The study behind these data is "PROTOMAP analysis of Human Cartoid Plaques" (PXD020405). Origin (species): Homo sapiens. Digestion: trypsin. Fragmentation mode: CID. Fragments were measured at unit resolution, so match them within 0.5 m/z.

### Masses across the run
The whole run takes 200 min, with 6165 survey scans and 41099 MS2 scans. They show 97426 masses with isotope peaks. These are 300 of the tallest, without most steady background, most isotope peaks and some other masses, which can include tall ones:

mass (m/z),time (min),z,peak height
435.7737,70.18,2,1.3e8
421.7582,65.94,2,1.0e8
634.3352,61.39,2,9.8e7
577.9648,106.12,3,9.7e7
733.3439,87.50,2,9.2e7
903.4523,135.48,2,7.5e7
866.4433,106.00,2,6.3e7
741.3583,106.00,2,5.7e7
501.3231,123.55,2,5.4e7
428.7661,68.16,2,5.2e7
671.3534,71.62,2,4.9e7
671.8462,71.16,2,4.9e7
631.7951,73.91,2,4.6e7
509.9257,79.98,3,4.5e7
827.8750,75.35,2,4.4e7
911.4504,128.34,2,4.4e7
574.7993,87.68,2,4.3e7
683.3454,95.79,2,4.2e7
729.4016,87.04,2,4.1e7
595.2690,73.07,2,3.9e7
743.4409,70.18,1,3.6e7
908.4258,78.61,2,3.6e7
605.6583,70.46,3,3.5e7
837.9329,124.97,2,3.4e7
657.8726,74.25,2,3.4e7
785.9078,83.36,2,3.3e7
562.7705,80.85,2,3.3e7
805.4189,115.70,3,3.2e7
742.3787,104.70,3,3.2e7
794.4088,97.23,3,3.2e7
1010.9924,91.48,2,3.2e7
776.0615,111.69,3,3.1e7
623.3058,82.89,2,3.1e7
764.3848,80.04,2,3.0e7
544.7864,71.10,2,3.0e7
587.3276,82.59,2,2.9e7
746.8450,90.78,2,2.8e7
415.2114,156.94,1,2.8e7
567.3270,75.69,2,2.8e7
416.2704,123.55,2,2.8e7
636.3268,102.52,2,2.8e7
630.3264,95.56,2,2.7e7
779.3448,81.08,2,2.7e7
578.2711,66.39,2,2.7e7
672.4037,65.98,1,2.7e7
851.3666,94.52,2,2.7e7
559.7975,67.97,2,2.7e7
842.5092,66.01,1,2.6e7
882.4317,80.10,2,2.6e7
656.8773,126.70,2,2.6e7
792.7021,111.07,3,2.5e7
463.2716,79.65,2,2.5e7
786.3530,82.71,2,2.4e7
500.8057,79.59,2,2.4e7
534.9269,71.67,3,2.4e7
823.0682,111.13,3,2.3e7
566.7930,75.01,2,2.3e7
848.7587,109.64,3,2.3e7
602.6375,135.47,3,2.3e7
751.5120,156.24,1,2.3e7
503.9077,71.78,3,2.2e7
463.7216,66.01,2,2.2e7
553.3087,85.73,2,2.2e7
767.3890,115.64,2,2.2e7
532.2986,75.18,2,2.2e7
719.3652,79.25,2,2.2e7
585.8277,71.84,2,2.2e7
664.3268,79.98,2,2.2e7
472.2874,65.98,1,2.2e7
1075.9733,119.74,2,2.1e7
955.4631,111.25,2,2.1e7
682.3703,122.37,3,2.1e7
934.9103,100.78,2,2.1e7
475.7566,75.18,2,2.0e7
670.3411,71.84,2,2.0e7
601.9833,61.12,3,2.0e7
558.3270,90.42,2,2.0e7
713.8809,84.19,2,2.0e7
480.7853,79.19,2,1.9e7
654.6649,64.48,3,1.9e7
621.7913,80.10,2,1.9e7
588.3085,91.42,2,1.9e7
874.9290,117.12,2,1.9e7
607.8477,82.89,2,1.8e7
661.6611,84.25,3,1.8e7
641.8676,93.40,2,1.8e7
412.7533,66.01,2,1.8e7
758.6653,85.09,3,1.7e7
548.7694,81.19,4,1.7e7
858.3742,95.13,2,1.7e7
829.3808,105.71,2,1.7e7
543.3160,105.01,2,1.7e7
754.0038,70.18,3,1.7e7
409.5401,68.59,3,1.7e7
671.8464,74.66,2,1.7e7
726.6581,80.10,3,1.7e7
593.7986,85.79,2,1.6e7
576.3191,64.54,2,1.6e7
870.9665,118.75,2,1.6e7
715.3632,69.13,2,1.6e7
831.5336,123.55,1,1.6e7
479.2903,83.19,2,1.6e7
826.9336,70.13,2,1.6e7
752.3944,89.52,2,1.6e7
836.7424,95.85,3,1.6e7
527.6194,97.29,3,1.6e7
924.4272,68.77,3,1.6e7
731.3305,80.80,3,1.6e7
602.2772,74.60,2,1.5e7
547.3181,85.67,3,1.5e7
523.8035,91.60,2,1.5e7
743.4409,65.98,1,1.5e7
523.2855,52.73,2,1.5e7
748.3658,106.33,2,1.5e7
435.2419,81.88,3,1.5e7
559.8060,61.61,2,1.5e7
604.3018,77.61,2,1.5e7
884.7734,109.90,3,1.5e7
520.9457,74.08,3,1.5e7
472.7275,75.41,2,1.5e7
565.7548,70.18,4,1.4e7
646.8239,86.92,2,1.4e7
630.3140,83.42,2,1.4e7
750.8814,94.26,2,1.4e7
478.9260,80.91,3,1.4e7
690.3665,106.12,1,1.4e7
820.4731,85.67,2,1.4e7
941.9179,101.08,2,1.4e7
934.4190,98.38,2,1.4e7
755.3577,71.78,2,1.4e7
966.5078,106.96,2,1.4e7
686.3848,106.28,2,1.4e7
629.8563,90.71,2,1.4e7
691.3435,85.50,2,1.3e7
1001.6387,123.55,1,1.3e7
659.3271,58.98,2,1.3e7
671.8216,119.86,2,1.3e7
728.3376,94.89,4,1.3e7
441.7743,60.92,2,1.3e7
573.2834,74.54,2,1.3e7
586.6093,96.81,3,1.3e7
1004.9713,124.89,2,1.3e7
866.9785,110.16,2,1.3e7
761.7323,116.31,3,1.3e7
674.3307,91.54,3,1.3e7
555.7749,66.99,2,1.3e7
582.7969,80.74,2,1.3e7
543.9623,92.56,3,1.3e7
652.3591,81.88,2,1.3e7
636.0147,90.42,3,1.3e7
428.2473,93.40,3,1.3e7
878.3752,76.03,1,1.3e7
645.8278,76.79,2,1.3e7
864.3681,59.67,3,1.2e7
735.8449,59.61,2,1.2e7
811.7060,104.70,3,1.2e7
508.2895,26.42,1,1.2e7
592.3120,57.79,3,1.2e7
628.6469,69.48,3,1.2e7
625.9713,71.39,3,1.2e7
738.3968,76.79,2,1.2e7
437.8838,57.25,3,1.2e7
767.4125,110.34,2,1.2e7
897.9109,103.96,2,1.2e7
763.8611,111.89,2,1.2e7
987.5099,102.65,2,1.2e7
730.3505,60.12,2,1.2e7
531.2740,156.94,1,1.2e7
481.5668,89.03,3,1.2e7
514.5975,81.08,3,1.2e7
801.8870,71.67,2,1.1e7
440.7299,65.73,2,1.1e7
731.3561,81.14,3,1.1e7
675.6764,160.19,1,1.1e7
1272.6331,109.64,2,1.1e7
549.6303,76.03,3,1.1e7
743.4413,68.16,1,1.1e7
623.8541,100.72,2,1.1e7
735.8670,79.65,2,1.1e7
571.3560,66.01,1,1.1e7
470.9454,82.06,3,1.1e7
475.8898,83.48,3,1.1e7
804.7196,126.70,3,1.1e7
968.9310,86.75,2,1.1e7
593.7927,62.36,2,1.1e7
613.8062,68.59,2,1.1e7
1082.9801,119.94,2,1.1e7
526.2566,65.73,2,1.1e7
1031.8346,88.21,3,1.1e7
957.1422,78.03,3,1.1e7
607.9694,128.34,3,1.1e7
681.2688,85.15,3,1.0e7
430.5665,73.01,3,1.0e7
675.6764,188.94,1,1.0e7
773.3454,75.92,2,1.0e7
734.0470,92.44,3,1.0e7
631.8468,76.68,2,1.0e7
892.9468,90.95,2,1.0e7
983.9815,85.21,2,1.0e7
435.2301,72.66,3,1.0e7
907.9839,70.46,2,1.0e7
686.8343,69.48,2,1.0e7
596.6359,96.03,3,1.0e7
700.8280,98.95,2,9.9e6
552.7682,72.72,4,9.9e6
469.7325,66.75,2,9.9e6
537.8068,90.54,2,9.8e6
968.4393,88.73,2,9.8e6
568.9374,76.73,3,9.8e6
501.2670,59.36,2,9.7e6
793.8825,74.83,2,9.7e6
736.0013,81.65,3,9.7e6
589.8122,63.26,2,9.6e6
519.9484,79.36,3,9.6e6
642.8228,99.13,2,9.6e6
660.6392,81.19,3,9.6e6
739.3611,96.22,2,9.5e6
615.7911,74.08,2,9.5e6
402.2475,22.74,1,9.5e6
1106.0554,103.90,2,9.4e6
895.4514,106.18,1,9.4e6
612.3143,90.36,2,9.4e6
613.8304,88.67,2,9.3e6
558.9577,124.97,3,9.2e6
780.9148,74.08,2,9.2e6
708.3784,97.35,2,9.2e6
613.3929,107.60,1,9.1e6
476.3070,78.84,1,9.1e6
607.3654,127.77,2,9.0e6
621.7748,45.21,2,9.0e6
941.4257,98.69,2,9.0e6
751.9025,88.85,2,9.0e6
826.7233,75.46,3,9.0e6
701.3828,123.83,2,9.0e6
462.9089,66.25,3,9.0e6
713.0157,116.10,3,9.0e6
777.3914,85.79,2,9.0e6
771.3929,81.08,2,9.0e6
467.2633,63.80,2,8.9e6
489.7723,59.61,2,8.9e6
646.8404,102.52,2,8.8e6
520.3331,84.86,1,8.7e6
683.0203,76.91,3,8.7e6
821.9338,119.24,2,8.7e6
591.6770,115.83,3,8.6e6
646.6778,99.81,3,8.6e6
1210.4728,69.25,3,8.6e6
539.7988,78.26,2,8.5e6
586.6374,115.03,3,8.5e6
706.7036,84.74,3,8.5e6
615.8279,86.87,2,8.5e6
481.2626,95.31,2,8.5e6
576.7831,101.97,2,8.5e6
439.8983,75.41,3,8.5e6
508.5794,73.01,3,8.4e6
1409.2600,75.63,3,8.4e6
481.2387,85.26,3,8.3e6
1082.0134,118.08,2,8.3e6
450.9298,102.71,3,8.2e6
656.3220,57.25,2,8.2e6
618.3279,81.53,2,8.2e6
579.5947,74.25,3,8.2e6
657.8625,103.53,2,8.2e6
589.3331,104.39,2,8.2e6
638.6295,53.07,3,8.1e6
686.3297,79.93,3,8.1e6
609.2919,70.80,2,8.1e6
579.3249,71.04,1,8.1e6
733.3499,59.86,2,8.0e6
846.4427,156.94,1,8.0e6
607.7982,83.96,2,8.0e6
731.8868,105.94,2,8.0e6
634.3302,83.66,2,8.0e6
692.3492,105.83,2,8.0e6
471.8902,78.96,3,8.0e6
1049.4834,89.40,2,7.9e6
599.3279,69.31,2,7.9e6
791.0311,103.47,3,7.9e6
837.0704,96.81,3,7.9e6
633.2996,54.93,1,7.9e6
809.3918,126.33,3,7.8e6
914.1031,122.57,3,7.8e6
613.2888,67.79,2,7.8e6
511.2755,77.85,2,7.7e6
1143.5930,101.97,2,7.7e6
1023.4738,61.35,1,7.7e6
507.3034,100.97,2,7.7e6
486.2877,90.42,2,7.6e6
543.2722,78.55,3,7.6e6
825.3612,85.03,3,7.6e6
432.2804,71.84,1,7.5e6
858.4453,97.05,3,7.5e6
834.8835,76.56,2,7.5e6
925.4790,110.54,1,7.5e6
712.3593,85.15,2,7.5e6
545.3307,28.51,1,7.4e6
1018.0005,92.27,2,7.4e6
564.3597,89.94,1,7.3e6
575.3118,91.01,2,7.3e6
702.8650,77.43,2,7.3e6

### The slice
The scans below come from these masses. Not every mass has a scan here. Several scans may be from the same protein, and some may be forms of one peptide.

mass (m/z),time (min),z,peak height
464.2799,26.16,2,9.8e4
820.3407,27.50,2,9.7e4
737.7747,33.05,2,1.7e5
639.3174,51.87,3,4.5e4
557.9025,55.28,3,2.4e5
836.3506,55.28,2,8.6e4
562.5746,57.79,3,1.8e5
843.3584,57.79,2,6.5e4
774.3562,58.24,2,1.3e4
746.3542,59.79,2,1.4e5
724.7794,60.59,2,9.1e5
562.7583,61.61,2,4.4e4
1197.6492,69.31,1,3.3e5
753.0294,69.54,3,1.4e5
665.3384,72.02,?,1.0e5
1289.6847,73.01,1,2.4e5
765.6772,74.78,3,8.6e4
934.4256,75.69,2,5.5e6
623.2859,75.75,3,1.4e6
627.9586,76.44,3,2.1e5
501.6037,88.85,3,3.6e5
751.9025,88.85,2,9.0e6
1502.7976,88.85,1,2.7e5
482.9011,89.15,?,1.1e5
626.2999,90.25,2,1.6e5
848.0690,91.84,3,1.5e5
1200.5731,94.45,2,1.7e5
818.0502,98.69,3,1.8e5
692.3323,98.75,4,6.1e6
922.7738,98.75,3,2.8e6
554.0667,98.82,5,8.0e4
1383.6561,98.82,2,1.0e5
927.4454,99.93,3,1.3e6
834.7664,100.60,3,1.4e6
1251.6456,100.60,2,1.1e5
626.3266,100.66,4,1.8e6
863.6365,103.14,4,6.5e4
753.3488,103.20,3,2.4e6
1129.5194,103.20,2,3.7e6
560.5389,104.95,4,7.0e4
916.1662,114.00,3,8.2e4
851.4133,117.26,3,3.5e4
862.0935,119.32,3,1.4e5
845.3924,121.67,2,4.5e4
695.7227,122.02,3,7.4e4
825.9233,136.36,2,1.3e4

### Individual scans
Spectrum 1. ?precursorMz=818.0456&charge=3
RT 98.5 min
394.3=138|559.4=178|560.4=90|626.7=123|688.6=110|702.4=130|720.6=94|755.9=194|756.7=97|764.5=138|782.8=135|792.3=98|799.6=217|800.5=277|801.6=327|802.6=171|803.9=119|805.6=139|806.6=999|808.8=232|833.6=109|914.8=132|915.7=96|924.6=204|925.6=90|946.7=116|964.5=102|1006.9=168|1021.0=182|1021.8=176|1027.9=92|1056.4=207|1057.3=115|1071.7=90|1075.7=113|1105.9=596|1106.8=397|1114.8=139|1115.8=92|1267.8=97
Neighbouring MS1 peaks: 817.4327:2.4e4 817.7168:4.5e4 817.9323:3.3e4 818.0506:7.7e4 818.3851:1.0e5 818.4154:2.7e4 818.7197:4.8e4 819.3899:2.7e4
Assignments: y3 +C(+57.02)SK = 394.3, y6 +EQI = 764.5, y7 +C(+57.02) = 924.6, y8 +F = 1071.7, y15++ = 1006.9, y16++ +V = 1056.4, y17++ +V = 1105.9, b15-H2O++ = 964.5, y7 13C = 925.6
What it could be:
- QIVVDKYYQEN(+0.98)FC(+57.02)EQIC(+57.02)SK, 0.45
- QIVVDKYYQ(+0.98)ENFC(+57.02)EQIC(+57.02)SK, 0.40
Same sequence; the site is what is uncertain.
Source protein: Complement component C6 (C6, P13671)

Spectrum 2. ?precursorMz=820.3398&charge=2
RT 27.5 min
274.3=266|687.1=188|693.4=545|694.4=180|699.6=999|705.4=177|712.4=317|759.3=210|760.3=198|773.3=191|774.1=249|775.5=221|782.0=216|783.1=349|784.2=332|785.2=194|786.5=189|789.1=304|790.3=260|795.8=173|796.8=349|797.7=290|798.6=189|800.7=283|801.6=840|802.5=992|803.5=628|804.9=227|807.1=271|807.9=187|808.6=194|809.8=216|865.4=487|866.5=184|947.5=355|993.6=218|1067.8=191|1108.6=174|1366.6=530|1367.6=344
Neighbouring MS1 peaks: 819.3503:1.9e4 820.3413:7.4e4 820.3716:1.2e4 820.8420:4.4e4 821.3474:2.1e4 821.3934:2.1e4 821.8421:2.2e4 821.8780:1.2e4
Assignments: y2 +VR = 274.3, y6 = 693.4, y8 +GD = 865.4, y9 +K = 993.6, y10 +D = 1108.6, y12++ +C(+71.04)D = 699.6, b6 = 775.5, b8 +GD = 947.5, b12 = 1366.6, y6 13C = 694.4, y8 13C = 866.5, b12 13C = 1367.6
What it could be:
- IEC(+71.04)DDKGDGSC(+57.02)DVR, 0.75
Source protein: Filamin-A (FLNA, P21333) (or a close relative), if the peptide is right

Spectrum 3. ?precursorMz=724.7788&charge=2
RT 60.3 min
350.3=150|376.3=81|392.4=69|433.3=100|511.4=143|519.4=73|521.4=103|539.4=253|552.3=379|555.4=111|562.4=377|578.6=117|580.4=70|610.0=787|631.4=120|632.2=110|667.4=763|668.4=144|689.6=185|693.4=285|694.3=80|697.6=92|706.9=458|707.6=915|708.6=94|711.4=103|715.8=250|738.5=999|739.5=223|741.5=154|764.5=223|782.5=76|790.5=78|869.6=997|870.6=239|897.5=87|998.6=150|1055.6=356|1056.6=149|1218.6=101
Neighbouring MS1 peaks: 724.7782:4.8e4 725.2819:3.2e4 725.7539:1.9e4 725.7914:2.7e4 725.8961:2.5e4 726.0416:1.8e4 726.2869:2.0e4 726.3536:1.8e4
Assignments: y3 +C(+71.04)AK = 392.4, y4 +C(+57.02) = 552.3, y5 +D = 667.4, y6 +A = 738.5, y7 +M = 869.6, y8 +E = 998.6, y9 +G = 1055.6, y10 +Y = 1218.6, y10++ = 610.0, b5 = 580.4, b6 +M = 711.4, b7 +A = 782.5, b8 +D = 897.5, y9-H2O++ = 519.4, b3-H2O = 376.3, b4-H2O = 433.3, b5-H2O = 562.4, b6-H2O = 693.4, b7-H2O = 764.5, prec-H2O++ = 715.8, y5 13C = 668.4, b6-H2O 13C = 694.3, y6 13C = 739.5, y7 13C = 870.6, y9 13C = 1056.6
What it could be:
- ETYGEMADC(+57.02)C(+71.04)AK, 0.75
Source protein: Albumin (ALB, P02768), if the peptide is right

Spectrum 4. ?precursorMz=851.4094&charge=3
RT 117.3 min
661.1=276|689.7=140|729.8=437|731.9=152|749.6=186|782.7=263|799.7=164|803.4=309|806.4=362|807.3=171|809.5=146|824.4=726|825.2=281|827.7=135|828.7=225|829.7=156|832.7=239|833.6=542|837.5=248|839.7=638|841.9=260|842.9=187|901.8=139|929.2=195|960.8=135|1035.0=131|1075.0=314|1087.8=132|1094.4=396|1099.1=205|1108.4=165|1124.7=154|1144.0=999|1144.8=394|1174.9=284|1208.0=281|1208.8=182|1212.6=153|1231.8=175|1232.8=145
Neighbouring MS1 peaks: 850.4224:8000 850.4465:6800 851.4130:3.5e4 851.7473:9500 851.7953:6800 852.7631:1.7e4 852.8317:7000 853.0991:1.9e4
Assignments: y15++ = 828.7, y19++ = 1035.0, y20++ +F = 1108.4, y21++ +A = 1144.0, y22++ +Q = 1208.0, b12++ = 661.1, b13++ +G = 689.7, b14++ +W = 782.7, b19++ = 1075.0, b21++ +AE = 1174.9
What it could be:
- HQAFVAELASHEGWLEN(+0.98)IDAEGK, 0.40
Source protein: Spectrin beta chain, erythrocytic (SPTB, P11277), if the peptide is right

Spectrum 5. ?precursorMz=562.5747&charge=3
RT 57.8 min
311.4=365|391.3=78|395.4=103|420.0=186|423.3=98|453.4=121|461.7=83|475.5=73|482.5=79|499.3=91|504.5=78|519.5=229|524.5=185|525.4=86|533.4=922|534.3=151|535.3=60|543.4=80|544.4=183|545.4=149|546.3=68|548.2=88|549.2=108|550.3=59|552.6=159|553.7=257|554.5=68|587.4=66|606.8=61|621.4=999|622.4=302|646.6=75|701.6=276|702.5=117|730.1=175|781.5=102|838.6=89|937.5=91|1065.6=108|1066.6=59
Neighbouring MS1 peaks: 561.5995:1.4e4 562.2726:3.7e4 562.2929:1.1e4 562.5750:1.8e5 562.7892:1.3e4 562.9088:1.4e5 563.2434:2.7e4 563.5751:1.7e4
Assignments: y3 +GYR = 395.4, y5 +PE = 621.4, y5++ = 311.4, y6 +C(+57.02) = 781.5, y6++ = 391.3, y9++ +C(+71.04)QE = 606.8, y11++ +MD = 730.1, b7++ = 453.4, b8 +C(+57.02) = 1065.6, b8++ = 533.4, b10++ +PE = 646.6, y4 or b8-H2O++ = 524.5, y5 13C = 622.4, b8 13C = 1066.6
What it could be:
- VKMDC(+71.04)QEC(+57.02)PEGYR, 0.70
Source protein: Filamin-A (FLNA, P21333), if the peptide is right

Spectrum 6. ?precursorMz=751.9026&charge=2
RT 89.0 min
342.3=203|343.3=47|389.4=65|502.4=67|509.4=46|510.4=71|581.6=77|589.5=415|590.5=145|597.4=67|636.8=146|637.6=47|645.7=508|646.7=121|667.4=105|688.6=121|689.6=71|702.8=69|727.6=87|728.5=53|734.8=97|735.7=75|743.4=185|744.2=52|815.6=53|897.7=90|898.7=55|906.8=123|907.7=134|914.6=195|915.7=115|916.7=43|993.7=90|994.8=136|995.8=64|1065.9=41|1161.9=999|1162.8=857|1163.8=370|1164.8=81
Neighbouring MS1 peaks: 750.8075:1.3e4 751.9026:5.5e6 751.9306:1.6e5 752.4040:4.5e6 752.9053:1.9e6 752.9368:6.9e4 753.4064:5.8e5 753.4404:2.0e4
Assignments: y4 = 389.4, y5 +L = 502.4, y6 +S = 589.5, y7 +V = 688.6, y9 +FA = 906.8, y10 +S = 993.7, y12 +PA = 1161.9, y12++ = 581.6, y13++ +Q = 645.7, y14++ +N = 702.8, b3 +VNQ = 342.3, b5 +PA = 510.4, b6 +S = 597.4, b8 +FA = 815.6, b9 +V = 914.6, b7-NH3 = 727.6, prec-H2O++ = 743.4, y6 13C = 590.5, y7 13C = 689.6, b7-NH3 13C = 728.5, b9 13C = 915.7, y12 13C = 1162.8
What it could be:
- VNQPASFAVSLNGAK, 0.99
Source protein: Filamin-A (FLNA, P21333)

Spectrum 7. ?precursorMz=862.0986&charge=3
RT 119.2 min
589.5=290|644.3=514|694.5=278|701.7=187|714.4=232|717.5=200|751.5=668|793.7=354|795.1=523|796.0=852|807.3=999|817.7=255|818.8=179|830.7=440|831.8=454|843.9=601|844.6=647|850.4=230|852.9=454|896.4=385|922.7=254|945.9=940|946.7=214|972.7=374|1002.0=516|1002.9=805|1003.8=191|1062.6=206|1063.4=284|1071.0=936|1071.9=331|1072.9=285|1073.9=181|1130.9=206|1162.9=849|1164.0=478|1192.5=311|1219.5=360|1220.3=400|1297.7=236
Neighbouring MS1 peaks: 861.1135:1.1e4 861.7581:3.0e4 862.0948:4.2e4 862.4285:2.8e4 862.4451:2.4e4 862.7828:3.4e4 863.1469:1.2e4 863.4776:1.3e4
Assignments: y5 = 589.5, y6 +Q = 717.5, y7 +L = 830.7, y11++ = 644.3, y15++ = 896.4, y16++ +V = 945.9, y17++ +L = 1002.9, y18++ +H = 1071.0, b6 = 694.5, b7 +V = 793.7, b8 +E = 922.7, b11 +MED = 1297.7, b18++ = 1063.4
What it could be:
- AEDQHLVEMEDTLN(+0.98)KLQEAEIK, 0.70
- AEDQHLVEMEDTLNKLQEAEIK selected as M+1, 0.15
The 1 Da shift has two readings: isotope or deamidation.
Source protein: CAP-Gly domain-containing linker protein 1 (CLIP1, P30622)

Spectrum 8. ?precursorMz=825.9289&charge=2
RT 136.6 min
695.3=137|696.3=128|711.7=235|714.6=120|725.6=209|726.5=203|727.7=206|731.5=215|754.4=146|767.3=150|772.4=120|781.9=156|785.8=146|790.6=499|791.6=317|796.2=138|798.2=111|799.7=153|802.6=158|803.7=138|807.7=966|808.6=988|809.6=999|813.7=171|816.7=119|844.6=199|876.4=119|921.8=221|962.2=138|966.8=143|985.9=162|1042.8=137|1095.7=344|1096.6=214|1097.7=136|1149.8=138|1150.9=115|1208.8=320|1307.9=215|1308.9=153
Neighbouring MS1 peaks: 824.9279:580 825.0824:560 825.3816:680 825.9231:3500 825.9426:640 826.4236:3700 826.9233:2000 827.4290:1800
Assignments: y6 = 725.6, y9 +EQL = 1095.7, y10 +L = 1208.8, y11 +V = 1307.9, b7 = 813.7, y9 13C = 1096.6, y11 13C = 1308.9
What it could be:
- FPVVLEQLDDYNAK, 0.55
Source protein: Laminin subunit alpha-4 (LAMA4, Q16363), if the peptide is right

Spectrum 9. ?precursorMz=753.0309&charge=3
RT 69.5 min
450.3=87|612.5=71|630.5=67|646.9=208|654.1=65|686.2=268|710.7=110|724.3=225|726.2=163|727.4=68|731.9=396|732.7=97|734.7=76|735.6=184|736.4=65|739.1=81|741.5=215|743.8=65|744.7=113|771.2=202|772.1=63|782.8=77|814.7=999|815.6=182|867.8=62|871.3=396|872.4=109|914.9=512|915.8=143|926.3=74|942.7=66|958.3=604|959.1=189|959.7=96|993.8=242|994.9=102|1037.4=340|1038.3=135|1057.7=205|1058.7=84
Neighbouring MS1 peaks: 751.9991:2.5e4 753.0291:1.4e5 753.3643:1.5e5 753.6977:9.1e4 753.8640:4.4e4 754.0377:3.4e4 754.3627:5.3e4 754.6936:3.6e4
Assignments: y13++ = 654.1, y16++ +SSM(+15.99) = 814.7, y17++ +L = 871.3, y18++ +S = 914.9, y19++ +S = 958.3, y20++ +A = 993.8, y21++ +S = 1037.4, y22+++ +P = 724.3, b7 = 630.5, b16++ = 735.6
What it could be:
- SPSASSLSSM(+15.99)SSVASSVSSRPSR, 0.90
Source protein: CAP-Gly domain-containing linker protein 1 (CLIP1, P30622)

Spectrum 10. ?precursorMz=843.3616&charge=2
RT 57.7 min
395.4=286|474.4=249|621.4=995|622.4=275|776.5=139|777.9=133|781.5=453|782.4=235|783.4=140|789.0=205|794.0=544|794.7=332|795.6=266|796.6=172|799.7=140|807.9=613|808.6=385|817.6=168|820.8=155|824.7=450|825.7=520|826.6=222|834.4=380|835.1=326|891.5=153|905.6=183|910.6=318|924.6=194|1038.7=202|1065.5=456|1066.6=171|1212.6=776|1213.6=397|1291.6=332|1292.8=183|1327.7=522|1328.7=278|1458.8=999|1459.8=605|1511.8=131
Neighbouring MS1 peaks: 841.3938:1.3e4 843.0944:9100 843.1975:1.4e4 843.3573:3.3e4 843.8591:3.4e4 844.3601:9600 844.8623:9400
Assignments: y3 +GYR = 395.4, y5 +PE = 621.4, y6 +C(+57.02) = 781.5, y7 +E = 910.6, y8 +Q = 1038.7, y9 +C(+71.04) = 1212.6, y10 +D = 1327.7, y11 +M = 1458.8, y12++ +K = 794.0, b4 = 474.4, b6 +C(+71.04)Q = 776.5, b7 +E = 905.6, b8 +C(+57.02) = 1065.5, b10 +PE = 1291.6, b12 +GY = 1511.8, prec-H2O++ = 834.4, y5 13C = 622.4, y6 13C = 782.4, b8 13C = 1066.6, y9 13C = 1213.6, b10 13C = 1292.8, y10 13C = 1328.7, y11 13C = 1459.8
What it could be:
- VKMDC(+71.04)QEC(+57.02)PEGYR, 0.90
Source protein: Filamin-A (FLNA, P21333)

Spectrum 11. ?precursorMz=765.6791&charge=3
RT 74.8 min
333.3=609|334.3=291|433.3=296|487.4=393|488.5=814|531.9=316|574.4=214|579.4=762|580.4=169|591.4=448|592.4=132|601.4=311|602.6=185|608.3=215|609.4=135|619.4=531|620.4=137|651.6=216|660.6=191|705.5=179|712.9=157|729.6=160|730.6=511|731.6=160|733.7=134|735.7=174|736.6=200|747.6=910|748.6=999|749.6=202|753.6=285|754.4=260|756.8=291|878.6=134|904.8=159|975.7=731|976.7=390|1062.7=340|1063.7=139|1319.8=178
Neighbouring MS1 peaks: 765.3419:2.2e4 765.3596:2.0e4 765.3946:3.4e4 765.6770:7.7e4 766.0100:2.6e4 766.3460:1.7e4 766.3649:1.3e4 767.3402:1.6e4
Assignments: nothing assigned
What it could be: no confident match

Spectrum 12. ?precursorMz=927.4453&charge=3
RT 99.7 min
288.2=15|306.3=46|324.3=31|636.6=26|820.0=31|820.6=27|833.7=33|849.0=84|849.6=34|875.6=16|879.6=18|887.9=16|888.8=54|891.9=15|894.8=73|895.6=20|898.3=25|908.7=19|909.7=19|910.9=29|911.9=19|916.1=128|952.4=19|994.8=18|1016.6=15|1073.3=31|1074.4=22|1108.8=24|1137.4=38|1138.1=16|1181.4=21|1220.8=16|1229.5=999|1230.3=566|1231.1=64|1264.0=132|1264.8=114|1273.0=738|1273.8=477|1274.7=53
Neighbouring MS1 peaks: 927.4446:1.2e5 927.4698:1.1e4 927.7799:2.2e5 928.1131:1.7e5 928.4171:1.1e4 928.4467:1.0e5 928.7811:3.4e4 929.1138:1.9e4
Assignments: y7 = 879.6, y18++ = 1108.8, y21++ +PSG = 1229.5, y21+++ = 820.0, y22++ +S = 1273.0, y22+++ = 849.0, b3 +VHS = 324.3, y22-H2O++ = 1264.0, b3-H2O = 306.3
What it could be:
- VHSPSGALEE(+14.02)C(+57.02)YVTEIDQDKYAVR, 0.10
- VHSPSGALE(+14.02)EC(+57.02)YVTEIDQDKYAVR, 0.10
- VHSPSGALEEC(+57.02)YVTE(+14.02)IDQDKYAVR, 0.10
Same sequence; the site is what is uncertain.
Source protein: Filamin-A (FLNA, P21333), if the peptide is right

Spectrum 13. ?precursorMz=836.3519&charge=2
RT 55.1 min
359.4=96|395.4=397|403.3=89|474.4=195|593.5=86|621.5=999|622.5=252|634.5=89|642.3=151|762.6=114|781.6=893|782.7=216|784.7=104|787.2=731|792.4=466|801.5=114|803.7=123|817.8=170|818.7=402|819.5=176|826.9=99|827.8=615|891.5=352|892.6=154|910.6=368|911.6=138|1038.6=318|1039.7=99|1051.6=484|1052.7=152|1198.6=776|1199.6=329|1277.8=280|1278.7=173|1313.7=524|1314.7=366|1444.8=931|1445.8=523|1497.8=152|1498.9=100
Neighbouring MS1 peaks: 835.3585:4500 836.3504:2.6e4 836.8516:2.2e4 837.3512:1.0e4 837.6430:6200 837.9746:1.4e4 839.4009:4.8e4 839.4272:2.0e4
Compared with scan 10, this peptide measures about 14.02 Da lighter. Recurring here: scan 10's b4, y3, y5, y6, y7 and y8. Shifted by that mass: that scan's b6 to 762.6, b7 to 891.5, b8 to 1051.6, b10 to 1277.8, b12 to 1497.8.
Assignments: y3 +GYR = 395.4, y5 +PE = 621.5, y6 +C(+57.02) = 781.6, y7 +E = 910.6, y8 +Q = 1038.6, y9 +C(+57.02) = 1198.6, y10 +D = 1313.7, y11 +M = 1444.8, y12++ +K = 787.2, b3 +VKM = 359.4, b4 +D = 474.4, b5 +C(+57.02) = 634.5, b6 +Q = 762.6, b7 +E = 891.5, b8 +C(+57.02) = 1051.6, b10 +PE = 1277.8, b12 +GY = 1497.8, prec-H2O++ = 827.8, y5 13C = 622.5, y6 13C = 782.7, b7 13C = 892.6, y7 13C = 911.6, y8 13C = 1039.7, b8 13C = 1052.7, y9 13C = 1199.6, b10 13C = 1278.7, y10 13C = 1314.7, y11 13C = 1445.8, b12 13C = 1498.9
What it could be:
- VKMDC(+57.02)QEC(+57.02)PEGYR, 0.99
Source protein: Filamin-A (FLNA, P21333)

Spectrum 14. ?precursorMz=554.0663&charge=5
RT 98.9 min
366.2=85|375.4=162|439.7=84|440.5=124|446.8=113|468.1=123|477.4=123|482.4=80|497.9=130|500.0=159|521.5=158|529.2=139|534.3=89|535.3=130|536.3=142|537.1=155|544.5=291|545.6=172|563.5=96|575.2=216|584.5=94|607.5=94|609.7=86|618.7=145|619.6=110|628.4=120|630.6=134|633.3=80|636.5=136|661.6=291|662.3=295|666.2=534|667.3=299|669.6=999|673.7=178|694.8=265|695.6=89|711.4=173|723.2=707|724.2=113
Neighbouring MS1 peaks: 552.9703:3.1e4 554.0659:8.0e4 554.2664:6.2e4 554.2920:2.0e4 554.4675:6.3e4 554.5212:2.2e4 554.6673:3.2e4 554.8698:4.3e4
Assignments: y11++ = 669.6, b11++ = 584.5, b12++ +Y = 666.2, y5 or b7 = 636.5
What it could be:
- VHSPSGALEEC(+57.02)YVTEIDQDKYAVR, 0.90
Source protein: Filamin-A (FLNA, P21333)

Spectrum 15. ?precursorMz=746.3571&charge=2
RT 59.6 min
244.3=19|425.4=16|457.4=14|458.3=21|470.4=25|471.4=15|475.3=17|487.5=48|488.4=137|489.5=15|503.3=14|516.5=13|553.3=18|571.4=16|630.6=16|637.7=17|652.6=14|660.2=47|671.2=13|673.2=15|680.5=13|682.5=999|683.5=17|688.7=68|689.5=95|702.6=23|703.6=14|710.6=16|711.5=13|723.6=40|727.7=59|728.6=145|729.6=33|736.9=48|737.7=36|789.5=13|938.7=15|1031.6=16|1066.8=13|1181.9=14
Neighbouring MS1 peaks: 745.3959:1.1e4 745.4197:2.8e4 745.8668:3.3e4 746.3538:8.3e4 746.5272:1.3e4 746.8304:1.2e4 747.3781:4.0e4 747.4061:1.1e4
Assignments: y6 = 702.6, y11++ = 660.2, y12++ +G = 688.7, prec-H2O++ = 736.9, y6 13C = 703.6
What it could be:
- DGHDQHVLELEAK selected as M+1, 0.30
- DGHDQ(+0.98)HVLELEAK, 0.05
The 1 Da shift has two readings: isotope or deamidation.
Source protein: CAP-Gly domain-containing linker protein 1 (CLIP1, P30622), if the peptide is right

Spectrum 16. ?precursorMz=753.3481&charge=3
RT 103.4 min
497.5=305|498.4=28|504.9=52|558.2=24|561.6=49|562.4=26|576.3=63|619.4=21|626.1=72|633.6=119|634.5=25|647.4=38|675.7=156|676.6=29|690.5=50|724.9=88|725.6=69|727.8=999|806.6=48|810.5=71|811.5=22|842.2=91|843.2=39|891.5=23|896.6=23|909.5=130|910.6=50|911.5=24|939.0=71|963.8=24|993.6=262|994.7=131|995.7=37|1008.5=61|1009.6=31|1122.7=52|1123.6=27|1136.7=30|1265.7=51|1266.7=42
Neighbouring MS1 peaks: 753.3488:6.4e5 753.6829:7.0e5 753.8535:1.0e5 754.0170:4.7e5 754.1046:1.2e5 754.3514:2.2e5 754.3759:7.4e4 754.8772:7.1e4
Assignments: y5 = 561.6, y8 +GDY = 896.6, y9 +P = 993.6, y9++ = 497.5, y10 +E = 1122.7, y11++ +Q = 626.1, y12++ +V = 675.7, y13++ +V = 724.9, y14++ +Y = 806.6, y15++ +A = 842.2, b6 = 576.3, b7 +A = 647.4, b8 +Y = 810.5, b9 +V = 909.5, b10 +V = 1008.5, b10++ = 504.9, b11 +Q = 1136.7, b12 +E = 1265.7, b12++ = 633.6, a7 = 619.4, b8 13C = 811.5, b9 13C = 910.6, y9 13C = 994.7, b10 13C = 1009.6, y10 13C = 1123.6, b12 13C = 1266.7
What it could be:
- DGSC(+57.02)GVAYVVQEPGDYEVSVK, 0.99
Source protein: Filamin-A (FLNA, P21333)

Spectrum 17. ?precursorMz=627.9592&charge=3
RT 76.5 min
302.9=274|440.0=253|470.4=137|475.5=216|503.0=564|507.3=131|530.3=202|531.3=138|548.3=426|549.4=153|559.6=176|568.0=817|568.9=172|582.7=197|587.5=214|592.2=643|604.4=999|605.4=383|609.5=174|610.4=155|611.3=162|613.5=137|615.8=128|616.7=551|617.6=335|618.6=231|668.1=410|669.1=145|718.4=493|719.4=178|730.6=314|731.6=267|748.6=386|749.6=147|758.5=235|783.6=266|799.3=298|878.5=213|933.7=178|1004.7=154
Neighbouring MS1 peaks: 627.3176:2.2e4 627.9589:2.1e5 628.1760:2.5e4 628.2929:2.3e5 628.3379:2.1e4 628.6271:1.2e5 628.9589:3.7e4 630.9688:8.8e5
Assignments: y4 = 507.3, y5 +P = 604.4, y5++ = 302.9, y6 +N = 718.4, y7 +C(+57.02) = 878.5, y7++ = 440.0, y8++ +A = 475.5, y10++ +GQ = 568.0, y12++ +TV = 668.1, b5 = 548.3, b7 +TV = 748.6, b9 +GQ = 933.7, b10 +A = 1004.7, b10++ = 503.0, b15-H2O++ = 758.5, b5-H2O or y9-H2O++ = 530.3, b5 13C = 549.4, y5 13C = 605.4, y6 13C = 719.4, b7 13C = 749.6
What it could be:
- SPYTVTVGQAC(+57.02)NPSAC(+71.04)R, 0.70
Source protein: Filamin-A (FLNA, P21333), if the peptide is right

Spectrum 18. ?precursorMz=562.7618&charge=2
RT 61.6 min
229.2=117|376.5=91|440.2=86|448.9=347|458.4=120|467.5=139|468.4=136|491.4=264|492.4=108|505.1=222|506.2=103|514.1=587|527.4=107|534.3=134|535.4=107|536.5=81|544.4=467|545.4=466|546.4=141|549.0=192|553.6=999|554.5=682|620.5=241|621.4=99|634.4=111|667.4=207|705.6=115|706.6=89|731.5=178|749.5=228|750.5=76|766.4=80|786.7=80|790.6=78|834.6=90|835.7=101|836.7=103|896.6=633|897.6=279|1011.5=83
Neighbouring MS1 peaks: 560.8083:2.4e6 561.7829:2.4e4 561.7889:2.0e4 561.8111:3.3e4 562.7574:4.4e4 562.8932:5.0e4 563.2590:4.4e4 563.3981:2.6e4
Assignments: y4 = 491.4, y5 +E = 620.5, y6 +E = 749.5, y7 +F = 896.6, y7++ = 448.9, y8 +D = 1011.5, b2 +LD = 229.2, b3 +F = 376.5, b5 +EE = 634.4, prec-H2O++ = 553.6, y4 13C = 492.4, y5 13C = 621.4, y6 13C = 750.5, y7 13C = 897.6
What it could be:
- LDFEETENK, 0.99
Source protein: Bromodomain-containing protein 8 (BRD8, Q9H0E9)

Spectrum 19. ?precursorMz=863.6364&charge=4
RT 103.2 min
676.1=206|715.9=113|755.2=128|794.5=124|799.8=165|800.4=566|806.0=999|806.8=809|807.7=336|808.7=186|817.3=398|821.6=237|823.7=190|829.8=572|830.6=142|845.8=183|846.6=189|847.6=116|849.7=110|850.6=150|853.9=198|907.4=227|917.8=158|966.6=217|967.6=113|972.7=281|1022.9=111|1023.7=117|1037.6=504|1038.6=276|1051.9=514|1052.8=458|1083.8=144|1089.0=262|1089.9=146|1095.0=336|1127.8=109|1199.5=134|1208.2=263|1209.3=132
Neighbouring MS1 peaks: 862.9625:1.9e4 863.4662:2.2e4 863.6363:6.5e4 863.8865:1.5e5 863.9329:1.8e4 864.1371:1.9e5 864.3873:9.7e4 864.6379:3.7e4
Assignments: y15++ = 849.7, y16++ +D = 907.4, y17++ +M = 972.7, y18++ +T = 1022.9, y22++ = 1208.2, y22+++ = 806.0, y30+++ = 1127.8, b9 = 1037.6, b22+++ = 821.6, b14++ or y7-NH3 = 755.2, y19++ or y28+++ = 1051.9, b9 13C = 1038.6
What it could be:
- AVQC(+57.02)QHLEAPSEGTMDC(+57.02)VHPLTAFAYGSSC(+57.02)K, 0.90
Source protein: P-selectin (SELP, P16109)

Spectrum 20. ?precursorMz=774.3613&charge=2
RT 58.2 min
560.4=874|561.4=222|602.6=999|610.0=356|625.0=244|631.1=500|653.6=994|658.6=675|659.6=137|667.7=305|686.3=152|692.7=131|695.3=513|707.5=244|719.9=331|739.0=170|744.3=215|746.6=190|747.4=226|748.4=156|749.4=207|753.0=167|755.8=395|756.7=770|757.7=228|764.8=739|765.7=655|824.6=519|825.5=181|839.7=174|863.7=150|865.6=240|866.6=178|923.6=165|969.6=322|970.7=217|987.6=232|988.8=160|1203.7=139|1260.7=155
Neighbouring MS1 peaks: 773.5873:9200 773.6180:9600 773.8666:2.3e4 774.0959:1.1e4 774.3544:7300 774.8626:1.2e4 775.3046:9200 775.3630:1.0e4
Assignments: y6 = 695.3, y7 +E = 824.6, y8 +V = 923.6, y12++ = 653.6, y11++ or b6 = 625.0, y7 13C = 825.5
What it could be:
- LEGPNNVEC(+71.04)TTSGR, 0.35
Source protein: P-selectin (SELP, P16109), if the peptide is right

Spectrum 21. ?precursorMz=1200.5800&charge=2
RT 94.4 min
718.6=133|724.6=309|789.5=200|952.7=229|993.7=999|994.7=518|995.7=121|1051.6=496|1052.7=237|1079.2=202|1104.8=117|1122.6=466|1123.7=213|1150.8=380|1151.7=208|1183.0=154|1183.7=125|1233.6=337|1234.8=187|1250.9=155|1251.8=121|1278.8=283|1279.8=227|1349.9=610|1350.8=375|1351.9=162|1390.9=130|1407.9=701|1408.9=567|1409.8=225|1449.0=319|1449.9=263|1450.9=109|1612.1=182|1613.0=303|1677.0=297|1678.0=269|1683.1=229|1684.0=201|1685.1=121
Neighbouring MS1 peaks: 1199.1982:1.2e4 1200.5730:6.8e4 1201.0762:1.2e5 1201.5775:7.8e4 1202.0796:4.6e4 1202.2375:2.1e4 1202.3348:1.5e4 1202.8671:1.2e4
Assignments: y6 = 724.6, y9 +PGD = 993.7, y10 +E = 1122.6, y11 +Q = 1250.9, y12 +V = 1349.9, y13 +V = 1449.0, y14 +Y = 1612.1, y15 +A = 1683.1, b7 = 718.6, b8 +A = 789.5, b9 +Y = 952.7, b10 +V = 1051.6, b11 +V = 1150.8, b12 +Q = 1278.8, b13 +E = 1407.9, b16 +PGD = 1677.0, y10-H2O = 1104.8, y9 13C = 994.7, b10 13C = 1052.7, y10 13C = 1123.7, b11 13C = 1151.7, y11 13C = 1251.8, b12 13C = 1279.8, y12 13C = 1350.8, b13 13C = 1408.9, y13 13C = 1449.9, b16 13C = 1678.0, y15 13C = 1684.0
What it could be:
- KD(+14.02)GSC(+57.02)GVAYVVQEPGDYEVSVK, 0.30
- K(+14.02)DGSC(+57.02)GVAYVVQEPGDYEVSVK, 0.10
Same sequence; the site is what is uncertain.
Source protein: Filamin-A (FLNA, P21333), if the peptide is right

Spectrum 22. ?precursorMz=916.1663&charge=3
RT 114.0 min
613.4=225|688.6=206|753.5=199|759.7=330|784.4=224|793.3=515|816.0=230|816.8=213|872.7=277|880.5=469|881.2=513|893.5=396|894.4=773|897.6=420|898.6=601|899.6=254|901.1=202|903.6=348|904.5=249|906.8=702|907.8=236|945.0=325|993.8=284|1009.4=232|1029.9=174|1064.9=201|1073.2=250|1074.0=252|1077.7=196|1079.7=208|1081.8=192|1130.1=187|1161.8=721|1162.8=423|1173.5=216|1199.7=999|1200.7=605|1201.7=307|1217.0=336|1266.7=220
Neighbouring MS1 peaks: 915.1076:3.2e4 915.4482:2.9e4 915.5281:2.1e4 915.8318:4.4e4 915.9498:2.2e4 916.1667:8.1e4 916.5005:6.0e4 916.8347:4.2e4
Assignments: y7 = 688.6, y8 +A = 759.7, y9 +F = 906.8, y10 +S = 993.8, y12 +PA = 1161.8, y21++ = 1074.0, y22++ +L = 1130.1, y25++ +VSS = 1266.7, b21++ = 1079.7, y11 or y21-H2O++ = 1064.9, y9 13C = 907.8, y12 13C = 1162.8
What it could be:
- LTVSSLQESGLKVN(+0.98)QPASFAVSLNGAK, 0.30
- LTVSSLQ(+0.98)ESGLKVNQPASFAVSLNGAK, 0.20
- LTVSSLQESGLKVNQ(+0.98)PASFAVSLNGAK, 0.15
- LTVSSLQESGLKVNQPASFAVSLNGAK selected as M+1, 0.05
Source protein: Filamin-A (FLNA, P21333), if the peptide is right

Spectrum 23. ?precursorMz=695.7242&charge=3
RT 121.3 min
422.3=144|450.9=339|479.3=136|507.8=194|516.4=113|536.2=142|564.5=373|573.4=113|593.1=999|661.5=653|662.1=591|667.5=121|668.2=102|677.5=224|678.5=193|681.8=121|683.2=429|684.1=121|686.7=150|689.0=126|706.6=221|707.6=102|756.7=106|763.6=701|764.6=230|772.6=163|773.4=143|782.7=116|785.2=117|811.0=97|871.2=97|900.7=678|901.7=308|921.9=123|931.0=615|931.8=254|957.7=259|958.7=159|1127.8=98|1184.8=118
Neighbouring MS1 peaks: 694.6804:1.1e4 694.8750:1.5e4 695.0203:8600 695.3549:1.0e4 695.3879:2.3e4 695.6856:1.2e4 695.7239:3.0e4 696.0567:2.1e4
Assignments: y6 = 772.6, y7 +Q = 900.7, y7++ = 450.9, y8 +G = 957.7, y9++ +G = 507.8, y10 +I = 1127.8, y10++ = 564.5, y14-H2O++ = 782.7, y7 13C = 901.7
What it could be:
- VFQEALRNIGGQIQEKVR, 0.90
Source protein: Protein unc-45 homolog A (UNC45A, Q9H3U1)

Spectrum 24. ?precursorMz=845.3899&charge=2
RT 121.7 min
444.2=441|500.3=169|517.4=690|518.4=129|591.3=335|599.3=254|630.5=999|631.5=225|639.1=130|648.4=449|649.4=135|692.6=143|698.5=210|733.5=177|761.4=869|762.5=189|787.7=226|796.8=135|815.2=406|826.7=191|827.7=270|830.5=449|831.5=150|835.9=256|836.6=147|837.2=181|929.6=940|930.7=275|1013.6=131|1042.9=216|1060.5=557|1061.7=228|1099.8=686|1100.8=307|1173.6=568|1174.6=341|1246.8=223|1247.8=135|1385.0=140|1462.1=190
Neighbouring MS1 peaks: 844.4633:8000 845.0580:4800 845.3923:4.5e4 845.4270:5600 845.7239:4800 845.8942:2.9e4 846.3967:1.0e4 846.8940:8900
Assignments: nothing assigned
What it could be: no reliable match

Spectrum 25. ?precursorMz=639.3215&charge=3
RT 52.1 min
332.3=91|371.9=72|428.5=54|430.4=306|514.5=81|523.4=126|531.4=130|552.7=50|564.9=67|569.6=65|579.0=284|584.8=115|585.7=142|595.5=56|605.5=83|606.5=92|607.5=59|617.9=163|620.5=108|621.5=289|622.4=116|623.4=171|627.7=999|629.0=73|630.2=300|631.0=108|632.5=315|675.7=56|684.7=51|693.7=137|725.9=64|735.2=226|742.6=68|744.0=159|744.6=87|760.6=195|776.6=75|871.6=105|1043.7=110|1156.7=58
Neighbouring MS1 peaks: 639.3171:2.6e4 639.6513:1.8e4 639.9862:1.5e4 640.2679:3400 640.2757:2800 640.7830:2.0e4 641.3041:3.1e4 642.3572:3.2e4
Assignments: y4 = 430.4, y5 +T = 531.4, y6 +T = 632.5, y7 +Q = 760.6, y10++ +N(+0.98)GL = 523.4, y12++ +EA = 623.4, b10 = 1043.7, b11 +L = 1156.7, b11++ = 579.0, b13++ +QT = 693.7, b14++ +T = 744.0, y7-H2O = 742.6, b13-H2O++ = 684.7, b14-H2O++ = 735.2, b8 or b17++ = 871.6
What it could be:
- KVQAEDEAN(+0.98)GLQTTPASR, 0.80
Source protein: CAP-Gly domain-containing linker protein 1 (CLIP1, P30622), if the peptide is right

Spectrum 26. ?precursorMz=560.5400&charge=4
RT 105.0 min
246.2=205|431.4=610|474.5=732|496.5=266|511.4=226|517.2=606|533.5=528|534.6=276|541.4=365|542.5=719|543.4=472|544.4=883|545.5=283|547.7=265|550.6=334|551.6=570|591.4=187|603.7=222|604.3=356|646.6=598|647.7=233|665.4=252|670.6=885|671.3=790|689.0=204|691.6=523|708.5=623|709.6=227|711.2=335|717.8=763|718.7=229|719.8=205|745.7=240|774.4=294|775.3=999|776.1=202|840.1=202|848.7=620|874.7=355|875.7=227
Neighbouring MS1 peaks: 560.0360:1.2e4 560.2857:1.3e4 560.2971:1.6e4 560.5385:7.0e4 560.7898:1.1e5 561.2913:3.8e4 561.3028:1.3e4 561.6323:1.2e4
Assignments: nothing assigned
What it could be: none found

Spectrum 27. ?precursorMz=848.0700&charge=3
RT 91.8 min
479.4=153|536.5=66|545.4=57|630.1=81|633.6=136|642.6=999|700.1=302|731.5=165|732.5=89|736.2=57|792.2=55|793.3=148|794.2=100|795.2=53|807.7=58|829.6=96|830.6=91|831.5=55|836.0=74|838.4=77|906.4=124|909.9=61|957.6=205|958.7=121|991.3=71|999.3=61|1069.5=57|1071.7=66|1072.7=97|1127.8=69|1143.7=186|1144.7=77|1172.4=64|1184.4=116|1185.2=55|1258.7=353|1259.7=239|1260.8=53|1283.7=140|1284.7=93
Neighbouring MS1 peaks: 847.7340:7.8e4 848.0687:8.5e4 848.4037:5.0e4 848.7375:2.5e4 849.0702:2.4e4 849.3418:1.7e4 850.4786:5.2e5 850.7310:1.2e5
Assignments: nothing assigned
What it could be: none found

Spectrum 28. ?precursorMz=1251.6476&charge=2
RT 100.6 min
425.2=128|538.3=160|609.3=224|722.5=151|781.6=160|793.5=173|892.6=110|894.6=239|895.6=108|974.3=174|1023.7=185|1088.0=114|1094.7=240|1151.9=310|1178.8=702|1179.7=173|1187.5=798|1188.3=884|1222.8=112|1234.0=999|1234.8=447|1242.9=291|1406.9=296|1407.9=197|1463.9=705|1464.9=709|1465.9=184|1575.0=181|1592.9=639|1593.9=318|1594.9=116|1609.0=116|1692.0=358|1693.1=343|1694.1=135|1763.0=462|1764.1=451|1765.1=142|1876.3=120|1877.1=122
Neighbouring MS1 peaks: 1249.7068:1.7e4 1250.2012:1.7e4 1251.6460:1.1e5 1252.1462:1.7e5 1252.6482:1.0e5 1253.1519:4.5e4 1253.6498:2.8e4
Assignments: y6 = 781.6, y7 +I = 894.6, y8 +E = 1023.7, y9 +A = 1094.7, y10 +K = 1222.8, y12 +PS = 1406.9, y13 +G = 1463.9, y14 +E = 1592.9, y15 +V = 1692.0, y16 +A = 1763.0, y17 +I = 1876.3, y18++ +A = 974.3, y21++ +GGL = 1088.0, y23++ +GA = 1151.9, y24++ +A = 1187.5, b18 = 1609.0, b24++ = 1178.8, b6-H2O = 425.2, b7-H2O = 538.3, b8-H2O = 609.3, b9-H2O = 722.5, b10-H2O = 793.5, b11-H2O = 892.6, prec-H2O++ = 1242.9, y7 13C = 895.6, y12 13C = 1407.9, y13 13C = 1464.9, y14 13C = 1593.9, y15 13C = 1693.1, y16 13C = 1764.1, y17 13C = 1877.1
What it could be:
- EAGAGGLAIAVEGPSKAEISFEDRK, 0.99
Source protein: Filamin-A (FLNA, P21333)

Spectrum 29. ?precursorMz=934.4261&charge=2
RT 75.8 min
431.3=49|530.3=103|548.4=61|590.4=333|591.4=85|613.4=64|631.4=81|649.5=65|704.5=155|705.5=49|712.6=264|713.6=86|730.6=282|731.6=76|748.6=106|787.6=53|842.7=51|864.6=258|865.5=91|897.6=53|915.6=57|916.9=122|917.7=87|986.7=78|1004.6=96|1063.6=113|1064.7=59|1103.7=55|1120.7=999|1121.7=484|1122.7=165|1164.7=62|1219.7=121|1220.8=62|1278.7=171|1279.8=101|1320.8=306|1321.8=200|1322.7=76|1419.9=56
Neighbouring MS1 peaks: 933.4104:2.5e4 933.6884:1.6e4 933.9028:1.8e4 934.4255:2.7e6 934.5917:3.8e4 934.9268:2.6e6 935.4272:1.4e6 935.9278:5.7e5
Assignments: y5 = 590.4, y6 +N = 704.5, y7 +C(+57.02) = 864.6, y9 +QA = 1063.6, y10 +G = 1120.7, y11 +V = 1219.7, y12 +T = 1320.8, y13 +V = 1419.9, y15++ +YT = 842.7, b5 = 548.4, b6 +T = 649.5, b7 +V = 748.6, b10 +GQA = 1004.6, b11 +C(+57.02) = 1164.7, b12 +N = 1278.7, y10-NH3 = 1103.7, b4-H2O = 431.3, b5-H2O = 530.3, b6-H2O = 631.4, b7-H2O = 730.6, b8-H2O = 787.6, b9-H2O = 915.6, b10-H2O = 986.7, y5 13C = 591.4, y6 13C = 705.5, y7 13C = 865.5, y9 13C = 1064.7, y10 13C = 1121.7, y11 13C = 1220.8, b12 13C = 1279.8, y12 13C = 1321.8
What it could be:
- SPYTVTVGQAC(+57.02)NPSAC(+57.02)R, 0.99
Source protein: Filamin-A (FLNA, P21333)

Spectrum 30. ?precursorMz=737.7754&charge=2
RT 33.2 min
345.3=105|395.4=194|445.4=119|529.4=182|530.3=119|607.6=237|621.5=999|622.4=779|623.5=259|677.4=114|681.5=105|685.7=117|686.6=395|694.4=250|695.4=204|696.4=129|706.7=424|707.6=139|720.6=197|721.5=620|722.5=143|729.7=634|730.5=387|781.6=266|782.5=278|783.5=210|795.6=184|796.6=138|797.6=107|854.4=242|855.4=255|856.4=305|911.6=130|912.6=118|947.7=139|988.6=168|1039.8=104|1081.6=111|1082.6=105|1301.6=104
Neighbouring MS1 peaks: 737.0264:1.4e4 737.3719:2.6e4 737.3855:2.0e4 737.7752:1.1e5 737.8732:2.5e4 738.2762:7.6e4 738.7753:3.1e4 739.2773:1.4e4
Assignments: nothing assigned
What it could be: none found

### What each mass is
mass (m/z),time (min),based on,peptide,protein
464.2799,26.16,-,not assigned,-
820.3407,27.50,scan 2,IEC(+71.04)DDKGDGSC(+57.02)DVR (uncertain),"FLNA (or a close relative), if the peptide is right"
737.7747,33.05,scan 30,not assigned,-
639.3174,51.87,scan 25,KVQAEDEAN(+0.98)GLQTTPASR (uncertain),"CLIP1, if the peptide is right"
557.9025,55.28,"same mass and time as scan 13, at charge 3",VKMDC(+57.02)QEC(+57.02)PEGYR,FLNA
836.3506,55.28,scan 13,VKMDC(+57.02)QEC(+57.02)PEGYR,FLNA
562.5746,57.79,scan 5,VKMDC(+71.04)QEC(+57.02)PEGYR (uncertain),"FLNA, if the peptide is right"
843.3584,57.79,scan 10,VKMDC(+71.04)QEC(+57.02)PEGYR,FLNA
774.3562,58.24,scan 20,LEGPNNVEC(+71.04)TTSGR (only a guess),"SELP, if the peptide is right"
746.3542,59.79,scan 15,DGHDQHVLELEAK selected as M+1 (only a guess),"CLIP1, if the peptide is right"
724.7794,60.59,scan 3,ETYGEMADC(+57.02)C(+71.04)AK (uncertain),"ALB, if the peptide is right"
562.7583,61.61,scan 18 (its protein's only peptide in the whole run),LDFEETENK,BRD8 (rests on one peptide)
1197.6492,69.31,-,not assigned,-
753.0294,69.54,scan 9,SPSASSLSSM(+15.99)SSVASSVSSRPSR,CLIP1
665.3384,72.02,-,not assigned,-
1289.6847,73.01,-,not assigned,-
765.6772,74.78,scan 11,not assigned,-
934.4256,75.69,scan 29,SPYTVTVGQAC(+57.02)NPSAC(+57.02)R,FLNA
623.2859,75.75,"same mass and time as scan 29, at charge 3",SPYTVTVGQAC(+57.02)NPSAC(+57.02)R,FLNA
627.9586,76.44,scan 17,SPYTVTVGQAC(+57.02)NPSAC(+71.04)R (uncertain),"FLNA, if the peptide is right"
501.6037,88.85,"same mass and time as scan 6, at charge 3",VNQPASFAVSLNGAK,FLNA
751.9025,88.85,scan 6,VNQPASFAVSLNGAK,FLNA
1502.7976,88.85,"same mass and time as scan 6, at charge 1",VNQPASFAVSLNGAK,FLNA
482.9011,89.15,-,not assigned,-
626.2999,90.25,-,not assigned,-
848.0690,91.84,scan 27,not assigned,-
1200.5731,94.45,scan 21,KD(+14.02)GSC(+57.02)GVAYVVQEPGDYEVSVK (only a guess),"FLNA, if the peptide is right"
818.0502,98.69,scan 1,QIVVDKYYQEN(+0.98)FC(+57.02)EQIC(+57.02)SK (site uncertain),C6
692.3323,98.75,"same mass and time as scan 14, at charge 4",VHSPSGALEEC(+57.02)YVTEIDQDKYAVR,FLNA
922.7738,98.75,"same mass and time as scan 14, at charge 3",VHSPSGALEEC(+57.02)YVTEIDQDKYAVR,FLNA
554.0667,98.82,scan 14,VHSPSGALEEC(+57.02)YVTEIDQDKYAVR,FLNA
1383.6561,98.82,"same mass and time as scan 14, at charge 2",VHSPSGALEEC(+57.02)YVTEIDQDKYAVR,FLNA
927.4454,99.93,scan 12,VHSPSGALEE(+14.02)C(+57.02)YVTEIDQDKYAVR (only a guess),"FLNA, if the peptide is right"
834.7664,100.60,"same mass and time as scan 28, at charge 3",EAGAGGLAIAVEGPSKAEISFEDRK,FLNA
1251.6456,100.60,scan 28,EAGAGGLAIAVEGPSKAEISFEDRK,FLNA
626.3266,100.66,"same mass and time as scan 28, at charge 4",EAGAGGLAIAVEGPSKAEISFEDRK,FLNA
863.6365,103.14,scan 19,AVQC(+57.02)QHLEAPSEGTMDC(+57.02)VHPLTAFAYGSSC(+57.02)K,SELP
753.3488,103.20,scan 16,DGSC(+57.02)GVAYVVQEPGDYEVSVK,FLNA
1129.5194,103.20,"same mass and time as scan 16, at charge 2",DGSC(+57.02)GVAYVVQEPGDYEVSVK,FLNA
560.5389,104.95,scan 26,not assigned,-
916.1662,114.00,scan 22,LTVSSLQESGLKVN(+0.98)QPASFAVSLNGAK (only a guess),"FLNA, if the peptide is right"
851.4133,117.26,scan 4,HQAFVAELASHEGWLEN(+0.98)IDAEGK (only a guess),"SPTB, if the peptide is right"
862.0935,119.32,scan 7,AEDQHLVEMEDTLN(+0.98)KLQEAEIK (uncertain),CLIP1
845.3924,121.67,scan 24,not assigned,-
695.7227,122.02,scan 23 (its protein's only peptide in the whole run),VFQEALRNIGGQIQEKVR,UNC45A (rests on one peptide)
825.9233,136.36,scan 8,FPVVLEQLDDYNAK (uncertain),"LAMA4, if the peptide is right"

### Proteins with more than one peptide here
- Scans 6, 10, 13, 14, 16, 28 and 29: 6 peptides of Filamin-A (FLNA, P21333). These scans cover residues 468-484, 2265-2310, 2347-2361, 2368-2391 and 2472-2484 of its 2647 residues. Scans 2, 5, 12, 17, 21 and 22 may belong here too.
- Scans 7 and 9: 2 peptides of CAP-Gly domain-containing linker protein 1 (CLIP1, P30622). These scans cover residues 310-332 and 720-741 of its 1438 residues. Scans 15 and 25 may belong here too.